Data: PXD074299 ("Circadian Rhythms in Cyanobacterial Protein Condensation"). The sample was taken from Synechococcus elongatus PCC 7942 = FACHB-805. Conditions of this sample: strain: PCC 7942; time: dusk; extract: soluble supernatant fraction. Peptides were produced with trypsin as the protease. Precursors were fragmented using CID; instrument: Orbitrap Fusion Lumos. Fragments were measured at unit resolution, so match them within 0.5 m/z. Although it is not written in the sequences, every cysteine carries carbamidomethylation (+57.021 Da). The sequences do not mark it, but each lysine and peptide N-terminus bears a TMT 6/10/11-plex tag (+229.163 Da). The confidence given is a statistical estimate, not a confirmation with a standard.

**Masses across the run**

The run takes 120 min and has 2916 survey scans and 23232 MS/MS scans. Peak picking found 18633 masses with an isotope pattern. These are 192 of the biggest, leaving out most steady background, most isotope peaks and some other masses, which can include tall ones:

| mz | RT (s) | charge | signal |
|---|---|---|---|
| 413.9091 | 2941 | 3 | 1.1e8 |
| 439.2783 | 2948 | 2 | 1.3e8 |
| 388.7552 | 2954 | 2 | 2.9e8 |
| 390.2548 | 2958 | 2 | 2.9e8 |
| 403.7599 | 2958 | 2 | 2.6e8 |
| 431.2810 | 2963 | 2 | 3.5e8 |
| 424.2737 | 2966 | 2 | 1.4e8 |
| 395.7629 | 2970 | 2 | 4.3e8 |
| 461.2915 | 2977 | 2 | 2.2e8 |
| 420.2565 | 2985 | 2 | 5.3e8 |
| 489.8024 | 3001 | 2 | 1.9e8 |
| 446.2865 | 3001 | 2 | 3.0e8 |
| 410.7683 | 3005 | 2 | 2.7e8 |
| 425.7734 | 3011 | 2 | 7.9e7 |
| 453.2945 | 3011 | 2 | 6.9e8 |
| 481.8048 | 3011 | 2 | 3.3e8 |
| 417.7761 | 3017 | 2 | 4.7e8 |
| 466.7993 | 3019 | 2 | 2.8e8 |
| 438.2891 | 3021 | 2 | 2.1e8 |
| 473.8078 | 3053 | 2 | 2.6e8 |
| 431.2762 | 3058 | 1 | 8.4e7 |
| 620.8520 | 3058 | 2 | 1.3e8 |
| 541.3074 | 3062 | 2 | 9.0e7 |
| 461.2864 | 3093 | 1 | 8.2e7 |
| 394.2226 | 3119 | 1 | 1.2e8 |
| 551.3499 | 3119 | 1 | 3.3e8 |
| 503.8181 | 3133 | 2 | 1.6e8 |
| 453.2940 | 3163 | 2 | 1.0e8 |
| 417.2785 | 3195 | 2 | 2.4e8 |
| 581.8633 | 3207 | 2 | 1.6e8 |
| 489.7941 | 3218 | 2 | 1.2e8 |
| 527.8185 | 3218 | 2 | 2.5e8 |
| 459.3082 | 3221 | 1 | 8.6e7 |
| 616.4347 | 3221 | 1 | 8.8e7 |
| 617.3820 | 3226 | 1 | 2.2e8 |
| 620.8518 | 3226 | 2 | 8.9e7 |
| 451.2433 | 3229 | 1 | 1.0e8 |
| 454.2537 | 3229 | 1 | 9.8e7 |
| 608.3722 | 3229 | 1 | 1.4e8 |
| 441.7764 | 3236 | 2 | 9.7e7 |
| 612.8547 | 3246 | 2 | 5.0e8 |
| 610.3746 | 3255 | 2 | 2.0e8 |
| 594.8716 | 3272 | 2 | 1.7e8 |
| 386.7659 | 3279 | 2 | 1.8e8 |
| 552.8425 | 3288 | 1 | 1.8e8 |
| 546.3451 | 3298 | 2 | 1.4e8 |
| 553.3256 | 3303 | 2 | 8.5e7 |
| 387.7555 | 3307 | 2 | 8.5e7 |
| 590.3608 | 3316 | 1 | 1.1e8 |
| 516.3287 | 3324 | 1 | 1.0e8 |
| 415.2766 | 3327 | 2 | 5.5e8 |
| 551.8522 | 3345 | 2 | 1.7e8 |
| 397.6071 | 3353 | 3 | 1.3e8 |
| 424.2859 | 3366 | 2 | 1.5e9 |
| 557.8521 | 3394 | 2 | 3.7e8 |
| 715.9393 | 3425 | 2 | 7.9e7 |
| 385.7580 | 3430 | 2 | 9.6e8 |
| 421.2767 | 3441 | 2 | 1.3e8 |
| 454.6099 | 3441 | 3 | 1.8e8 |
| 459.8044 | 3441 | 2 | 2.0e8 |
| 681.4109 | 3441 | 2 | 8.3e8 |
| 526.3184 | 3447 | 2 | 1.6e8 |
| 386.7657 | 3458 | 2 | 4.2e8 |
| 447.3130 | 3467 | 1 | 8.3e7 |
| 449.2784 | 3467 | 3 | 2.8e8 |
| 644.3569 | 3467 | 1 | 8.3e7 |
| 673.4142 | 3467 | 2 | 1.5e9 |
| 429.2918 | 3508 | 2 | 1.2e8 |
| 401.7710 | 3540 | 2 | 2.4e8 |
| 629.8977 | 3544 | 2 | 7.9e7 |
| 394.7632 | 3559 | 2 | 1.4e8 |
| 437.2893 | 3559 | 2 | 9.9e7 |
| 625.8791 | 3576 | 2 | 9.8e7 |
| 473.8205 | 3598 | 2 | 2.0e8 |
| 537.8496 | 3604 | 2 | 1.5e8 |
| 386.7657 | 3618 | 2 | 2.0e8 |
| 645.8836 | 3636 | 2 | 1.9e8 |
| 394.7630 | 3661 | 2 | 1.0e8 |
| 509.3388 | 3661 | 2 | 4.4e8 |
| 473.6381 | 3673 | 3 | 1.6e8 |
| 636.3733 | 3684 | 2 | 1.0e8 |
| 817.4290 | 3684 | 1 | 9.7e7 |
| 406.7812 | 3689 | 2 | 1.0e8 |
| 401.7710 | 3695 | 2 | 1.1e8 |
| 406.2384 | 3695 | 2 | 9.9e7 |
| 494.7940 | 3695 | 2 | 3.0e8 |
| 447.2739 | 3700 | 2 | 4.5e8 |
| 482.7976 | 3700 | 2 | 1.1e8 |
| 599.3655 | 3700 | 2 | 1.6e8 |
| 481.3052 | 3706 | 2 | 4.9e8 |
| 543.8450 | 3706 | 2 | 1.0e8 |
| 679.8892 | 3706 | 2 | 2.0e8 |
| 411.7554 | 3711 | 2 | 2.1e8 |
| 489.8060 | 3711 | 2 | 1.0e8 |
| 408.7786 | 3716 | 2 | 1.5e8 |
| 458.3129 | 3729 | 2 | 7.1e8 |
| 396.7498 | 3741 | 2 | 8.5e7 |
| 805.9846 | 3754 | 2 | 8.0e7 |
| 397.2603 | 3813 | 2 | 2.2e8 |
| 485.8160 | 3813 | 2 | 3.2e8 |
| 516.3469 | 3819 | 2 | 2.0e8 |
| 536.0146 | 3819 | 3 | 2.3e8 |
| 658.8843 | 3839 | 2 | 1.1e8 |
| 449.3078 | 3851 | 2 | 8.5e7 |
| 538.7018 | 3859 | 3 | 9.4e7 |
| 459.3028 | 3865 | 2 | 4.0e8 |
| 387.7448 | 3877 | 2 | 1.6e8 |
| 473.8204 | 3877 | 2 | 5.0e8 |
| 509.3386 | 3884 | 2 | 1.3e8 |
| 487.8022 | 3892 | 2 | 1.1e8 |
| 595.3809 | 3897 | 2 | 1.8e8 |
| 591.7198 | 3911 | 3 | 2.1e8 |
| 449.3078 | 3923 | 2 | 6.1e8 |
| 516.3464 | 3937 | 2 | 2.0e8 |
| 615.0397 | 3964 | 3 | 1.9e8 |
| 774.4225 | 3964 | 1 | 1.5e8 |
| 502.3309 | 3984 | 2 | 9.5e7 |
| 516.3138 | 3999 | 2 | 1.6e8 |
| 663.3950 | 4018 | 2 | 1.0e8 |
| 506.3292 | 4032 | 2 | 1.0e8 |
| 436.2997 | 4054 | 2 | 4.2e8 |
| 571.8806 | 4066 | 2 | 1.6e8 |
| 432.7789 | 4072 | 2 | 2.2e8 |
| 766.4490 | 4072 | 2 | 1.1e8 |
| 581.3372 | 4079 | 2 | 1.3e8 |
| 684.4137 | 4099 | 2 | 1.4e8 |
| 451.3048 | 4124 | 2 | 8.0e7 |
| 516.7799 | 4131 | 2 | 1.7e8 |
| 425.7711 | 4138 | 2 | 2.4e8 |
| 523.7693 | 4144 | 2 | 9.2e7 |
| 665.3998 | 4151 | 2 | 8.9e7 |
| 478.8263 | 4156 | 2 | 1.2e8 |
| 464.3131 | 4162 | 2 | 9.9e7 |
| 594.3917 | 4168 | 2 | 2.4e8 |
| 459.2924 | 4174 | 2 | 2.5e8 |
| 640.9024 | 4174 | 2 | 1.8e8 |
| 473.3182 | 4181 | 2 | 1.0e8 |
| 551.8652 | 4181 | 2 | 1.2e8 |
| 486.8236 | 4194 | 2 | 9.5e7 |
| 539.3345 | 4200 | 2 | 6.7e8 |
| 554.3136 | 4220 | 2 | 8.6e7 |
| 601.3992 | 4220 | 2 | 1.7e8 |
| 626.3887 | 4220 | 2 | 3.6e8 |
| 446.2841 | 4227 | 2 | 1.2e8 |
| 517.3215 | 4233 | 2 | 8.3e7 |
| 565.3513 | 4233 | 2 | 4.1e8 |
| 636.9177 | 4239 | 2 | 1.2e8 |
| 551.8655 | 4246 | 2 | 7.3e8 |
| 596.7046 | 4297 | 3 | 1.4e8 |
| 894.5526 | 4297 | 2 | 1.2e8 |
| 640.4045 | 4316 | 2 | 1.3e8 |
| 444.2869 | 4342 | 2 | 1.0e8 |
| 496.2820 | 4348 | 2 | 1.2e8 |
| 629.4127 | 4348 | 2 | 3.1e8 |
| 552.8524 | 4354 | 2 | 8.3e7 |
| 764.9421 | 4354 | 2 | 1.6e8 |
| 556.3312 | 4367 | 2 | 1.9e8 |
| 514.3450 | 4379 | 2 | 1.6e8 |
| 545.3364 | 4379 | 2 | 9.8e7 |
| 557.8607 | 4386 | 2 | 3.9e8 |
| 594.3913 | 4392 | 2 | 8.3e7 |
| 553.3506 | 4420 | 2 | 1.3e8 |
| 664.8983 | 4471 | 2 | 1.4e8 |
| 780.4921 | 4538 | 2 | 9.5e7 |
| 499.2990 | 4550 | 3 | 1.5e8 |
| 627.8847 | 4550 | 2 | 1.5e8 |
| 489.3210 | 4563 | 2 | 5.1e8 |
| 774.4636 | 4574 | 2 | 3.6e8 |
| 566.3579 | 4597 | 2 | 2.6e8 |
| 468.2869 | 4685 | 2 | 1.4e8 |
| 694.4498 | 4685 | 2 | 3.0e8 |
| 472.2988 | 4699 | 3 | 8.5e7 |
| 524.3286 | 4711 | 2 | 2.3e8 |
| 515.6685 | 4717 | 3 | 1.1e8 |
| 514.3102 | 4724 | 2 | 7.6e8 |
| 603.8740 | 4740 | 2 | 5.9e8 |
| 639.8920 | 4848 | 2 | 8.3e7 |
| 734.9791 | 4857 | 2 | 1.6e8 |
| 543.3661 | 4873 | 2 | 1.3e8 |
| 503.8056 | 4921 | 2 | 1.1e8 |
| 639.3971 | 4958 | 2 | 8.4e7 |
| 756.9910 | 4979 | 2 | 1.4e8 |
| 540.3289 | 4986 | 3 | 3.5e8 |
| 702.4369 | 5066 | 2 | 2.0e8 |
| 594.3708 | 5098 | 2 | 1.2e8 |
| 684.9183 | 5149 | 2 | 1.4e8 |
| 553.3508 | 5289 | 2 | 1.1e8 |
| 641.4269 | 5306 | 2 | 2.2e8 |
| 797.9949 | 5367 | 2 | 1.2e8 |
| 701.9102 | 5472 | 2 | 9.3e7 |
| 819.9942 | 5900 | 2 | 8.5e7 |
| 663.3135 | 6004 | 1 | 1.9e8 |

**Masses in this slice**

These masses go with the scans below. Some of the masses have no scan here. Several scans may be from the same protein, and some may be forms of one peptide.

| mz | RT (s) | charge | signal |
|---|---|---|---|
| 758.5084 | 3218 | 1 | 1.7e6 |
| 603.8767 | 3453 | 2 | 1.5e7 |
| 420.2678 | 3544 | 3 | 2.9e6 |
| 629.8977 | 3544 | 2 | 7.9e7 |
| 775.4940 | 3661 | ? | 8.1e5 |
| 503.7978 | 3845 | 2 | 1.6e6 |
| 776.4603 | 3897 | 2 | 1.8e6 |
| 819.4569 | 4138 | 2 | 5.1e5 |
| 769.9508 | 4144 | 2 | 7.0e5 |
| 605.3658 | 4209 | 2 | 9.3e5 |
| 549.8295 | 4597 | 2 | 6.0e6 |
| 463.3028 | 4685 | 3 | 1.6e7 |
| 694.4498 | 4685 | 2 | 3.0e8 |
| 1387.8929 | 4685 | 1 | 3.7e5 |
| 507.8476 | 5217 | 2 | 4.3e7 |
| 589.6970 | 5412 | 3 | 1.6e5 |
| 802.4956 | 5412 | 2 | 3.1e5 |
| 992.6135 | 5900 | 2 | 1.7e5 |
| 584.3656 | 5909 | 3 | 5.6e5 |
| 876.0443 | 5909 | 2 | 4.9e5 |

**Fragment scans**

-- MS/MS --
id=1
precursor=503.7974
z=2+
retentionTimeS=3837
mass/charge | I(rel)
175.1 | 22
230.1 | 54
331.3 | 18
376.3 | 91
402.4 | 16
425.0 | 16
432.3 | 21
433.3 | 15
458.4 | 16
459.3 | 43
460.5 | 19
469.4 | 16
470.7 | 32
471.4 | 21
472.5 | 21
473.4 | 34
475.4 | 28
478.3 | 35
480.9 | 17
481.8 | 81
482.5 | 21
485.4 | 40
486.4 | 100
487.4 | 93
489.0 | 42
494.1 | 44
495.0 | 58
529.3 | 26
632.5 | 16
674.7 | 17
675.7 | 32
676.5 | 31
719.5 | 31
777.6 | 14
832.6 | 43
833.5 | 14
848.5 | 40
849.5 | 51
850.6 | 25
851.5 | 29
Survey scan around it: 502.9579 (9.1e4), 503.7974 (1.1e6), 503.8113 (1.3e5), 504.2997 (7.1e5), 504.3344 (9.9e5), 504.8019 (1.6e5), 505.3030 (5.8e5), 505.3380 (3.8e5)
Fragment assignments: 175.1 [y1], 432.3 [y4], 529.3 [y5], 331.3 [b1], 478.3 [b2], 632.5 [b4], 719.5 [b5], 832.6 [b6], 495.0 [prec-18^2], 833.5 [b6 isotope]
Candidate sequences:
1) TFPGSLR, probability 95%
Protein: Integral membrane protein (cynB, Q7BW13)

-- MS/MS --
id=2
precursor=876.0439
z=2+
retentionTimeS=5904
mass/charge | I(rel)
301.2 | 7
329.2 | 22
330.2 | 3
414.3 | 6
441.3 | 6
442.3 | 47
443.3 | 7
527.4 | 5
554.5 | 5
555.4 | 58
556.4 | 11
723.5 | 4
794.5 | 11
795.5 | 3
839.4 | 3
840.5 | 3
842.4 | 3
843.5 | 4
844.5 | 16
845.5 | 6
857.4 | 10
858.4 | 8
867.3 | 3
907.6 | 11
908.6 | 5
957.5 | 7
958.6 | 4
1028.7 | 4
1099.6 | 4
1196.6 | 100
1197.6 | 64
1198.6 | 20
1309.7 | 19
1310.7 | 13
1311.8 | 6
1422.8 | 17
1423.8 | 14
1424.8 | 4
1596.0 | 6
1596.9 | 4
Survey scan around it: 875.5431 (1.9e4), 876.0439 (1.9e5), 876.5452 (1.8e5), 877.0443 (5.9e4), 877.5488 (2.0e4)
Fragment assignments: 844.5 [y8], 957.5 [y9], 1028.7 [y10], 1099.6 [y11], 1196.6 [y12], 1309.7 [y13], 1422.8 [y14], 329.2 [b1], 442.3 [b2], 555.4 [b3], 723.5 [b5], 794.5 [b6], 907.6 [b7], 301.2 [a1], 414.3 [a2], 527.4 [a3], 443.3 [b2 isotope], 556.4 [b3 isotope], 795.5 [b6 isotope], 845.5 [y8 isotope], 908.6 [b7 isotope], 958.6 [y9 isotope], 1197.6 [y12 isotope], 1310.7 [y13 isotope], 1423.8 [y14 isotope]
Candidate sequences:
1) VILPAALPSIIAGMR, probability 99%
Protein: Integral membrane protein (cynB, Q7BW13)

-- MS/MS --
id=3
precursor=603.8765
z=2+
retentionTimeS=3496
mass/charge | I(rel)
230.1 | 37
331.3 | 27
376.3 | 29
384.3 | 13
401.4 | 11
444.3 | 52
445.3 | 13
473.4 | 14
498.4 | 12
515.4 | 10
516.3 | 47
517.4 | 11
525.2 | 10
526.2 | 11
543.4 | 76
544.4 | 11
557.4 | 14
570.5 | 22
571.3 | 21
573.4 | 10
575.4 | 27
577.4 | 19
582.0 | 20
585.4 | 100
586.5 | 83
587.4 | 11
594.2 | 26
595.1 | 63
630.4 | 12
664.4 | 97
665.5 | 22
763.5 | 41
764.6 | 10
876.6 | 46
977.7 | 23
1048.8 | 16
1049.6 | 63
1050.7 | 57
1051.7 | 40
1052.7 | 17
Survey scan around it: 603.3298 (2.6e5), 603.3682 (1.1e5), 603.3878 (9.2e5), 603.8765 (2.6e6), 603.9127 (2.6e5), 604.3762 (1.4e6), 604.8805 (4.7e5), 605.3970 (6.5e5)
Fragment assignments: 376.3 [y1], 577.4 [y3], 664.4 [y4], 763.5 [y5], 876.6 [y6], 331.3 [b1], 444.3 [b2], 543.4 [b3], 630.4 [b4], 473.4 [y2-17], 515.4 [a3], 595.1 [prec-18^2], 445.3 [b2 isotope], 544.4 [b3 isotope], 665.5 [y4 isotope], 764.6 [y5 isotope]
Candidate sequences:
1) TLVSSNK, probability 99%
Protein: Glutathione synthetase (gshB, O32463)

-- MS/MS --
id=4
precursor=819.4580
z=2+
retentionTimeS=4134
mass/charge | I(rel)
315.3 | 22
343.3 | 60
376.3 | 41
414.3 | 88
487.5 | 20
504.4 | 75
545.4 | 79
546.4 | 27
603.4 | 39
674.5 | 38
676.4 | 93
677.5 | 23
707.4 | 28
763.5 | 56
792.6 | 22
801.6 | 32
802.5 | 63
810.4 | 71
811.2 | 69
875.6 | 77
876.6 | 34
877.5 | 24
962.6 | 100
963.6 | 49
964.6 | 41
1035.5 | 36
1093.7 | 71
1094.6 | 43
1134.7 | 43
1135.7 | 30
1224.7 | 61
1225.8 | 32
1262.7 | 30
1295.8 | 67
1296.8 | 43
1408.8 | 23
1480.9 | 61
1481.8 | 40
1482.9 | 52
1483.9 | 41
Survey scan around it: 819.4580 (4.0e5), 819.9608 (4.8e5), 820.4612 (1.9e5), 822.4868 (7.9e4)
Fragment assignments: 376.3 [y1], 504.4 [y2], 603.4 [y3], 674.5 [y4], 875.6 [y7], 962.6 [y8], 1093.7 [y9], 1224.7 [y10], 1295.8 [y11], 343.3 [b1], 414.3 [b2], 545.4 [b3], 676.4 [b4], 763.5 [b5], 877.5 [b7], 1035.5 [b9], 1134.7 [b10], 1262.7 [b11], 487.5 [y2-17], 315.3 [a1], 810.4 [prec-18^2], 546.4 [b3 isotope], 677.5 [b4 isotope], 876.6 [y7 isotope], 963.6 [y8 isotope], 1094.6 [y9 isotope], 1135.7 [b10 isotope], 1225.8 [y10 isotope], 1296.8 [y11 isotope]
Candidate sequences:
1) LAMMSGGSAVQK, probability 99%
Protein: Acyl-[acyl-carrier-protein]--UDP-N-acetylglucosamine O-acyltransferase (Synpcc7942_2371, Q31KL8)

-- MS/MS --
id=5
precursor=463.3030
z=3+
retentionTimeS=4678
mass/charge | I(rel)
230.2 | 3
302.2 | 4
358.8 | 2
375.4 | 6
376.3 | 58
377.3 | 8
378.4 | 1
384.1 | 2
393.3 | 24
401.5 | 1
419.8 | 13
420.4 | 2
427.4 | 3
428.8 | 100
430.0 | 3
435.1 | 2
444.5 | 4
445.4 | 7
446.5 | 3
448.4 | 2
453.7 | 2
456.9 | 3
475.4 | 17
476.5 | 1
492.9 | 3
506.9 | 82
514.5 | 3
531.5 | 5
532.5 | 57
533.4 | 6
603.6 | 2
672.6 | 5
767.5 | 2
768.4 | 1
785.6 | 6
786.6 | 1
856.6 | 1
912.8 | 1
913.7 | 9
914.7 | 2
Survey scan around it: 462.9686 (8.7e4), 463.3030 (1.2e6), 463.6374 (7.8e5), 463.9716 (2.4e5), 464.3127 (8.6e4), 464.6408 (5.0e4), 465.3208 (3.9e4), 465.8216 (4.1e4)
Fragment assignments: 376.3 [y1], 475.4 [y2], 532.5 [y3], 603.6 [y4], 302.2 [y4^2], 358.8 [y5^2], 672.6 [b4], 785.6 [b5], 393.3 [b5^2], 856.6 [b6], 428.8 [b6^2], 913.7 [b7], 506.9 [b8^2], 514.5 [y3-18], 419.8 [b6-18^2], 377.3 [y1 isotope], 476.5 [y2 isotope], 533.4 [y3 isotope], 786.6 [b5 isotope], 914.7 [b7 isotope]
Candidate sequences:
1) TVLELAGVK, probability 99%
Protein: Small ribosomal subunit protein uS5 (rpsE, Q31L23)

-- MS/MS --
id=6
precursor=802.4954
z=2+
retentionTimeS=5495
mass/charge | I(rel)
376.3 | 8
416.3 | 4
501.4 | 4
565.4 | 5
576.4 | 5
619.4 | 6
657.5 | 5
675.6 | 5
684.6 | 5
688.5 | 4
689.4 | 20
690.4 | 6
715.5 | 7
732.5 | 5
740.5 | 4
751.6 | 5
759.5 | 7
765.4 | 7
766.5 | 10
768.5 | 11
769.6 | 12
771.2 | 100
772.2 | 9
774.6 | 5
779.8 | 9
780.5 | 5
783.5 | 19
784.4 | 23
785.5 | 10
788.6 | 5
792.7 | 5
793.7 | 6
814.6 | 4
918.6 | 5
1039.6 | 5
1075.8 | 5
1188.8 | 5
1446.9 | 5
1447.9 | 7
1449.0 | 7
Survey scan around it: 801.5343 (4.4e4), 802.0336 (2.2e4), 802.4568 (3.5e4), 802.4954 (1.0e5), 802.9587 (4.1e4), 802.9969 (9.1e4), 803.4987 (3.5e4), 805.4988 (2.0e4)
Fragment assignments: 565.4 [y5], 1075.8 [y10], 1188.8 [y11], 416.3 [b1], 657.5 [b3], 1039.6 [b7], 501.4 [a2], 793.7 [prec-18^2]
Candidate sequences:
1) WLQLVAVPVPPR, probability 90%
Protein: Endoribonuclease YbeY (ybeY, Q31R85)

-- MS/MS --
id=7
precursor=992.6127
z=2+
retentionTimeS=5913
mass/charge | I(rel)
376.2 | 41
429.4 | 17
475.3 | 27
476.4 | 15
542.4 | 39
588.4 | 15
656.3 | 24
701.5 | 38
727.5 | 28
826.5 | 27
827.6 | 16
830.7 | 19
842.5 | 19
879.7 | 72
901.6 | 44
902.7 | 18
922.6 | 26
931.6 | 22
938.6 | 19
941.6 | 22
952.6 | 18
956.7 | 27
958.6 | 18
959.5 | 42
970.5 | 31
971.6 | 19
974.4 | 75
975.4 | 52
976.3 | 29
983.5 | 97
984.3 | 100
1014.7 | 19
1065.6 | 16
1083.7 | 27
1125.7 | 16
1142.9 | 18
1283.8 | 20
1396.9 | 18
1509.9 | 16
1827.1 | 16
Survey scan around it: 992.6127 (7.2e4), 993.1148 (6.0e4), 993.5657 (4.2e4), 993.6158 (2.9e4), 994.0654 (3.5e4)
Fragment assignments: -
Candidate sequences: no confident match

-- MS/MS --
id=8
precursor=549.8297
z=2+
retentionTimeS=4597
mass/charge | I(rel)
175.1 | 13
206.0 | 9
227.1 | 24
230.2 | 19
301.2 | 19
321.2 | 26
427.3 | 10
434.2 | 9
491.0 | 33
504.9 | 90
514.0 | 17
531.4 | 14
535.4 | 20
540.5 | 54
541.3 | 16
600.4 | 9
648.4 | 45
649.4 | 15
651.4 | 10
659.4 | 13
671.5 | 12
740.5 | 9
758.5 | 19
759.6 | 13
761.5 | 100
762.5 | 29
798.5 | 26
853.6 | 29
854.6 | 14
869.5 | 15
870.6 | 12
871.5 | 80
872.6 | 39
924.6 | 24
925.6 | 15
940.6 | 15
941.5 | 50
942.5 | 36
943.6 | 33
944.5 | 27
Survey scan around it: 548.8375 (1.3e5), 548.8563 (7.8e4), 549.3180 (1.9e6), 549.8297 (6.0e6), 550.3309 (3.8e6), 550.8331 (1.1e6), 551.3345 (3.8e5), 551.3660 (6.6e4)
Fragment assignments: 175.1 [y1], 651.4 [y5], 798.5 [y6], 301.2 [b1], 535.4 [b3], 648.4 [b4], 761.5 [b5], 924.6 [b6], 321.2 [y2-17], 434.2 [y3-17], 540.5 [prec-18^2], 649.4 [b4 isotope], 762.5 [b5 isotope], 925.6 [b6 isotope]
Candidate sequences:
1) AFSILYR, probability 99%
Protein: Acyl-[acyl-carrier-protein]--UDP-N-acetylglucosamine O-acyltransferase (Synpcc7942_2371, Q31KL8)

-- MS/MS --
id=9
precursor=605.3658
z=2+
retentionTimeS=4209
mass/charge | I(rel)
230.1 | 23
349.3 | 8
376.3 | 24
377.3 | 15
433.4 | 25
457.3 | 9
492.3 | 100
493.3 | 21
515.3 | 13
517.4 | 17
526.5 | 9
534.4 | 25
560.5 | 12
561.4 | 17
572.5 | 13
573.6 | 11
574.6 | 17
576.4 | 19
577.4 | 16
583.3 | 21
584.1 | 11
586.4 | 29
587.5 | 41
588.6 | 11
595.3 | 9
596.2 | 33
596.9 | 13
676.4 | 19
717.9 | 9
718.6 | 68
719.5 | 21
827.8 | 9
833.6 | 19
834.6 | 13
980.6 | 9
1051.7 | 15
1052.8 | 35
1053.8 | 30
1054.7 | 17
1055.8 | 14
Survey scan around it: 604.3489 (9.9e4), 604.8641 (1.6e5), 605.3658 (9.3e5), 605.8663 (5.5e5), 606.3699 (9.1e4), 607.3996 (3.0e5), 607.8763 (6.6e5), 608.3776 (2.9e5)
Fragment assignments: 376.3 [y1], 433.4 [y2], 534.4 [y3], 718.6 [y5], 833.6 [y6], 377.3 [b1], 492.3 [b2], 676.4 [b4], 517.4 [y3-17], 587.5 [b3-18], 349.3 [a1], 596.2 [prec-18^2], 493.3 [b2 isotope], 588.6 [b3-18 isotope], 719.5 [y5 isotope]
Candidate sequences:
1) FDIATGK, probability 65%
2) FDLATGK, probability 35%
I/L variants: identical fragment masses.
Protein: PRC-barrel domain-containing protein (Synpcc7942_2044, Q31LJ5)

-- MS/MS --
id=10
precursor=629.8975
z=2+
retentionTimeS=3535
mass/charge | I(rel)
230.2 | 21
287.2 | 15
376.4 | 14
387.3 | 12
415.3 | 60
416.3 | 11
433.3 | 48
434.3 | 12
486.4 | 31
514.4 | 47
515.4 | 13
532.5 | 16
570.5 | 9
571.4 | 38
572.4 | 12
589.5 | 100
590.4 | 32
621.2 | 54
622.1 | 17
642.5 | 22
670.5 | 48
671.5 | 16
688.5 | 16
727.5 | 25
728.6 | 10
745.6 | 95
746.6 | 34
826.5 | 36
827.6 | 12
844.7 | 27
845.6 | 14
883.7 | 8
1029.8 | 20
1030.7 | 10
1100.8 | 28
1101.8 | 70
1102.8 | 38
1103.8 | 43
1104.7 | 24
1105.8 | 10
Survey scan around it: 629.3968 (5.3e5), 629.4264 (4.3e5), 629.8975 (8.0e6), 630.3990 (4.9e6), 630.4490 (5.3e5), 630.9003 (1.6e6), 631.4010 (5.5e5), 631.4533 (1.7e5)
Fragment assignments: 376.4 [y1], 433.3 [y2], 532.5 [y3], 589.5 [y4], 688.5 [y5], 745.6 [y6], 844.7 [y7], 287.2 [b1], 415.3 [b2], 514.4 [b3], 571.4 [b4], 670.5 [b5], 727.5 [b6], 826.5 [b7], 883.7 [b8], 387.3 [a2], 486.4 [a3], 642.5 [a5], 621.2 [prec-18^2], 434.3 [y2 isotope], 590.4 [y4 isotope], 746.6 [y6 isotope], 845.6 [y7 isotope]
Candidate sequences:
1) GQVGVGVGK, probability 99%
Protein: Small ribosomal subunit protein uS5 (rpsE, Q31L23)

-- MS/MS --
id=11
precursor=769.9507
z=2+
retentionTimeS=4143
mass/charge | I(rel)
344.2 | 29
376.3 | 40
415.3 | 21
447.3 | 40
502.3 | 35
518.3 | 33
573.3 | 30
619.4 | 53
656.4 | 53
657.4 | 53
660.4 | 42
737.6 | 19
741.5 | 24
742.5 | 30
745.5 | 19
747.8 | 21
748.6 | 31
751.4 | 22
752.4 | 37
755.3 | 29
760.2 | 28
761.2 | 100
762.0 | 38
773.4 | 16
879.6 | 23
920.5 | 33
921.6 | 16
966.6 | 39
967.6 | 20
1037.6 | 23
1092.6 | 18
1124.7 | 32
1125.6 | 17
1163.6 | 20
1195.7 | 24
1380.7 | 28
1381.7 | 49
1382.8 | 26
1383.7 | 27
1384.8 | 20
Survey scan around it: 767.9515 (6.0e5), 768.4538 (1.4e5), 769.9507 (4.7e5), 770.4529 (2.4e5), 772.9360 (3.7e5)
Fragment assignments: 376.3 [y1], 447.3 [y2], 518.3 [y3], 619.4 [y4], 879.6 [y6], 966.6 [y7], 1037.6 [y8], 1124.7 [y9], 1195.7 [y10], 344.2 [b1], 415.3 [b2], 502.3 [b3], 573.3 [b4], 660.4 [b5], 773.4 [b6], 920.5 [b7], 1092.6 [b9], 1163.6 [b10], 761.2 [prec-18^2], 921.6 [b7 isotope], 967.6 [y7 isotope], 1125.6 [y9 isotope]
Candidate sequences:
1) NASASLFTAAK, probability 99%
Protein: Succinate dehydrogenase subunit B (Synpcc7942_1533, Q31N06)

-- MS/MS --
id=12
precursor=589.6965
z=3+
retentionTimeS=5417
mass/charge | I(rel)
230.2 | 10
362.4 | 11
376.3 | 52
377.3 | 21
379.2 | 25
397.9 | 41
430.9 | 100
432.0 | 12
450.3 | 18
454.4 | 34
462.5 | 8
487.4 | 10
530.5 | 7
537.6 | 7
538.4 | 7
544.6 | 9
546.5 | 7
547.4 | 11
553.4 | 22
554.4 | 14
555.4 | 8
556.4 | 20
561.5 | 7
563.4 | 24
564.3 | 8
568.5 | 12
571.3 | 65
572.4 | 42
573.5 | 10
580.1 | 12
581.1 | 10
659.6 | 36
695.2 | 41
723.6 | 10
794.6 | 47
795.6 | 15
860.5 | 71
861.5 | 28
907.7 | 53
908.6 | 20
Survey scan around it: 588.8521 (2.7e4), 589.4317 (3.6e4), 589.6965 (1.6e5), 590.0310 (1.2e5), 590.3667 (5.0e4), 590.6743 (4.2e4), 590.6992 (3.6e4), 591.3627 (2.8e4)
Relative to scan 2, the neutral mass is about 15.99 Da heavier. The peaks in common include scan 2's b3, b5, b6 and b7. Shifted by that mass: that scan's y8 to 860.5.
Fragment assignments: 379.2 [y3], 450.3 [y4], 563.4 [y5], 860.5 [y8], 430.9 [y8^2], 487.4 [y9^2], 555.4 [b3], 723.6 [b5], 794.6 [b6], 907.7 [b7], 454.4 [b7^2], 546.5 [b9^2], 659.6 [b11^2], 695.2 [b12^2], 564.3 [y5 isotope], 795.6 [b6 isotope], 861.5 [y8 isotope], 908.6 [b7 isotope]
Candidate sequences:
1) VILPAALPSIIAGM(+15.99)R, probability 99%
Protein: Integral membrane protein (cynB, Q7BW13)

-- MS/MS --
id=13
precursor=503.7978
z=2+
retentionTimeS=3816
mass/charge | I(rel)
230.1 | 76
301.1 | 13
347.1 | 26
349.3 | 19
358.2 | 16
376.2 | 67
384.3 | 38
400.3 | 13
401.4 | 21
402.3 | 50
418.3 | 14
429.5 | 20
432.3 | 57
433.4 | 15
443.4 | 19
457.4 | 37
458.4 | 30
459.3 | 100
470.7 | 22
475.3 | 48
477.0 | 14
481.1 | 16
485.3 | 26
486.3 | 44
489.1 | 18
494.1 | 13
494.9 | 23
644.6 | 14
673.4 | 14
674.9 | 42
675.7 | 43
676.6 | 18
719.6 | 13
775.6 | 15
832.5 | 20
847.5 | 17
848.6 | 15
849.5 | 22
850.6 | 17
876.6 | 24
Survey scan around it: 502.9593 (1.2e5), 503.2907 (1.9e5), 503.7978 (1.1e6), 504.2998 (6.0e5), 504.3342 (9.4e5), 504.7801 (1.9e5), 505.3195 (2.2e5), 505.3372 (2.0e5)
Same precursor as scan 1 and at about the same time. Recurring here: that scan's b5, b6 and y4.
Fragment assignments: 432.3 [y4], 719.6 [b5], 832.5 [b6], 358.2 [y3-17], 494.9 [prec-18^2], 433.4 [y4 isotope]
Candidate sequences:
1) TFPGSLR, probability 65%
Protein: Integral membrane protein (cynB, Q7BW13), if the peptide is right

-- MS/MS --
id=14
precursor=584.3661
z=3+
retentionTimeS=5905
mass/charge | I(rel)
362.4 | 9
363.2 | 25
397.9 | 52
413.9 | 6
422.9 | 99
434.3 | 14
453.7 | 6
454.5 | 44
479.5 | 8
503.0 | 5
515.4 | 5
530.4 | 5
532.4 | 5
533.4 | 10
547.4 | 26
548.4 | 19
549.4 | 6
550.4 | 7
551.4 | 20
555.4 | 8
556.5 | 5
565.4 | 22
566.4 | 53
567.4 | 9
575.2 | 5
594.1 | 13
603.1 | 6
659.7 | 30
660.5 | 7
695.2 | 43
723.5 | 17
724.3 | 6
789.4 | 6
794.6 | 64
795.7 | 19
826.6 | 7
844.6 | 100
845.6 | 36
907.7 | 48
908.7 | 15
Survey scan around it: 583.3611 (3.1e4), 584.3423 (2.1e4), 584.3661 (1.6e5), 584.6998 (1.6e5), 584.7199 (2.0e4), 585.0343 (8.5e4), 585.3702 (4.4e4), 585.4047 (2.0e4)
The same neutral mass as scan 2, in a different charge state and at about the same time. Recurring here: that scan's b3, b6, b7 and y8.
Fragment assignments: 363.2 [y3], 434.3 [y4], 547.4 [y5], 844.6 [y8], 422.9 [y8^2], 479.5 [y9^2], 550.4 [y11^2], 555.4 [b3], 362.4 [b5^2], 794.6 [b6], 397.9 [b6^2], 907.7 [b7], 454.5 [b7^2], 503.0 [b8^2], 603.1 [b10^2], 659.7 [b11^2], 695.2 [b12^2], 530.4 [y5-17], 826.6 [y8-18], 413.9 [y8-18^2], 594.1 [b10-18^2], 723.5 [b5 or b13^2], 795.7 [b6 isotope], 845.6 [y8 isotope], 908.7 [b7 isotope]
Candidate sequences:
1) VILPAALPSIIAGMR, probability 99%
Protein: Integral membrane protein (cynB, Q7BW13)

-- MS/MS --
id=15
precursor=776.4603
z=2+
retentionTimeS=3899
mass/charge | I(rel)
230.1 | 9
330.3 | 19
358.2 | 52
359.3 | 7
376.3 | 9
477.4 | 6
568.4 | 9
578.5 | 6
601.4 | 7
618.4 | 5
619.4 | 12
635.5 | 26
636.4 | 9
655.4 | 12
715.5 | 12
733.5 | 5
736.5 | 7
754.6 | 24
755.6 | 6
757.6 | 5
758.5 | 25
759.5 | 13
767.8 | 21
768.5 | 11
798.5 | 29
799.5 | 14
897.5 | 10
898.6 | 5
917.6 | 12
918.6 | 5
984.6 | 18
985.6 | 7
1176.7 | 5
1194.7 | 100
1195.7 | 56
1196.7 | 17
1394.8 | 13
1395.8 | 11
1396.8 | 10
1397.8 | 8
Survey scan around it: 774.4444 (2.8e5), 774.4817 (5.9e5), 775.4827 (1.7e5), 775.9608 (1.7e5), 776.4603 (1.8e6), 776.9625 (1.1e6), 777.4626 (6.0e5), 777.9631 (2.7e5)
Fragment assignments: 376.3 [y1], 477.4 [y2], 578.5 [y3], 635.5 [y4], 798.5 [y5], 897.5 [y6], 984.6 [y7], 1194.7 [y9], 358.2 [b1], 568.4 [b3], 655.4 [b4], 754.6 [b5], 917.6 [b6], 618.4 [y4-17], 736.5 [b5-18], 330.3 [a1], 767.8 [prec-18^2], 636.4 [y4 isotope], 755.6 [b5 isotope], 799.5 [y5 isotope], 898.6 [y6 isotope], 918.6 [b6 isotope], 985.6 [y7 isotope], 1195.7 [y9 isotope]
Candidate sequences:
1) QPLSVYGTTK, probability 99%
Protein: dTDP-4-dehydrorhamnose reductase (Synpcc7942_2099, Q31LE0)

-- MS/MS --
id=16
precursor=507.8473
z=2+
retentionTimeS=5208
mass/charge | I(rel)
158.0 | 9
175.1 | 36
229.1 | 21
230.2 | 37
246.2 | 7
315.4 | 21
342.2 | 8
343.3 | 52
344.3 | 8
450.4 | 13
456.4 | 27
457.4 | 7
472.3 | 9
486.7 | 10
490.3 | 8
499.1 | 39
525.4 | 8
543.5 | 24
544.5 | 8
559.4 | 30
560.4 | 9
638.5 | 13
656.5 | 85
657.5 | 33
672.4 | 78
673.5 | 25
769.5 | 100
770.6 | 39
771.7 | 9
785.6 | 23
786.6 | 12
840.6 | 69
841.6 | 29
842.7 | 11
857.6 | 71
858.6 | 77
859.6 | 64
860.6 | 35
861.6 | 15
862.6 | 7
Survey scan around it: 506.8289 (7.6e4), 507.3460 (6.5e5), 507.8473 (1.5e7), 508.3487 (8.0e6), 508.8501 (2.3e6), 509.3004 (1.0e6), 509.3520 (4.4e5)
Fragment assignments: 175.1 [y1], 246.2 [y2], 472.3 [y4], 559.4 [y5], 672.4 [y6], 343.3 [b1], 456.4 [b2], 543.5 [b3], 656.5 [b4], 769.5 [b5], 840.6 [b6], 158.0 [y1-17], 229.1 [y2-17], 342.2 [y3-17], 525.4 [b3-18], 638.5 [b4-18], 315.4 [a1], 499.1 [prec-18^2], 457.4 [b2 isotope], 544.5 [b3 isotope], 560.4 [y5 isotope], 657.5 [b4 isotope], 673.5 [y6 isotope], 770.6 [b5 isotope], 841.6 [b6 isotope]
Candidate sequences:
1) LLSLLAR, probability 99%
Protein: Transcriptional repressor SmtB (smtB, P30340)

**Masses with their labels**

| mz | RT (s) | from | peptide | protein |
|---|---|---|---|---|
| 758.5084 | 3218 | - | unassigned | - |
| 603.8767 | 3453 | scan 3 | TLVSSNK | gshB |
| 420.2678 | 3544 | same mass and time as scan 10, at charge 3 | GQVGVGVGK | rpsE |
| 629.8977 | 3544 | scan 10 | GQVGVGVGK | rpsE |
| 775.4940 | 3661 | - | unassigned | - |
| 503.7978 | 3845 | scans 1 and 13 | TFPGSLR | cynB |
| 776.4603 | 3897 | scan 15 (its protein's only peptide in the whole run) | QPLSVYGTTK | dTDP-4-dehydrorhamnose reductase (Q31LE0) (rests on one peptide) |
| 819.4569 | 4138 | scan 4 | LAMMSGGSAVQK | Acyl-[acyl-carrier-protein]--UDP-N-acetylglucosamine O-acyltransferase (Q31KL8) |
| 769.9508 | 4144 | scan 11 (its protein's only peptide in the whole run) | NASASLFTAAK | Succinate dehydrogenase subunit B (Q31N06) (rests on one peptide) |
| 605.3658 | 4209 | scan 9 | FDIATGK (I or L uncertain) | PRC-barrel domain-containing protein (Q31LJ5) |
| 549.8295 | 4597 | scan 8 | AFSILYR | Acyl-[acyl-carrier-protein]--UDP-N-acetylglucosamine O-acyltransferase (Q31KL8) |
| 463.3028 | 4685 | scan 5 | TVLELAGVK | rpsE |
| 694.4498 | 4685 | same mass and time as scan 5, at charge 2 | TVLELAGVK | rpsE |
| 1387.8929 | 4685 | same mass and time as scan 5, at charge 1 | TVLELAGVK | rpsE |
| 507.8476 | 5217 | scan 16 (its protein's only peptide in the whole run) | LLSLLAR | smtB (rests on one peptide) |
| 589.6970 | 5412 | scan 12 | VILPAALPSIIAGM(+15.99)R | cynB |
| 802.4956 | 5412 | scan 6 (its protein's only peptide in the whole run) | WLQLVAVPVPPR | ybeY (rests on one peptide) |
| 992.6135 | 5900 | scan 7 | unassigned | - |
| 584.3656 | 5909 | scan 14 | VILPAALPSIIAGMR | cynB |
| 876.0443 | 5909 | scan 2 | VILPAALPSIIAGMR | cynB |

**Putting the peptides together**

- Scans 1, 2, 12 and 14: 2 peptides of Integral membrane protein (cynB, Q7BW13). These scans cover residues 38-44 and 181-195 of its 263 residues. Scan 13 may belong here too.
- Scans 4 and 8: 2 peptides of Acyl-[acyl-carrier-protein]--UDP-N-acetylglucosamine O-acyltransferase (Synpcc7942_2371, Q31KL8). These scans cover residues 162-173 and 213-219 of its 264 residues.
- Scans 5 and 10: 2 peptides of Small ribosomal subunit protein uS5 (rpsE, Q31L23). These scans cover residues 58-66 and 128-136 of its 180 residues.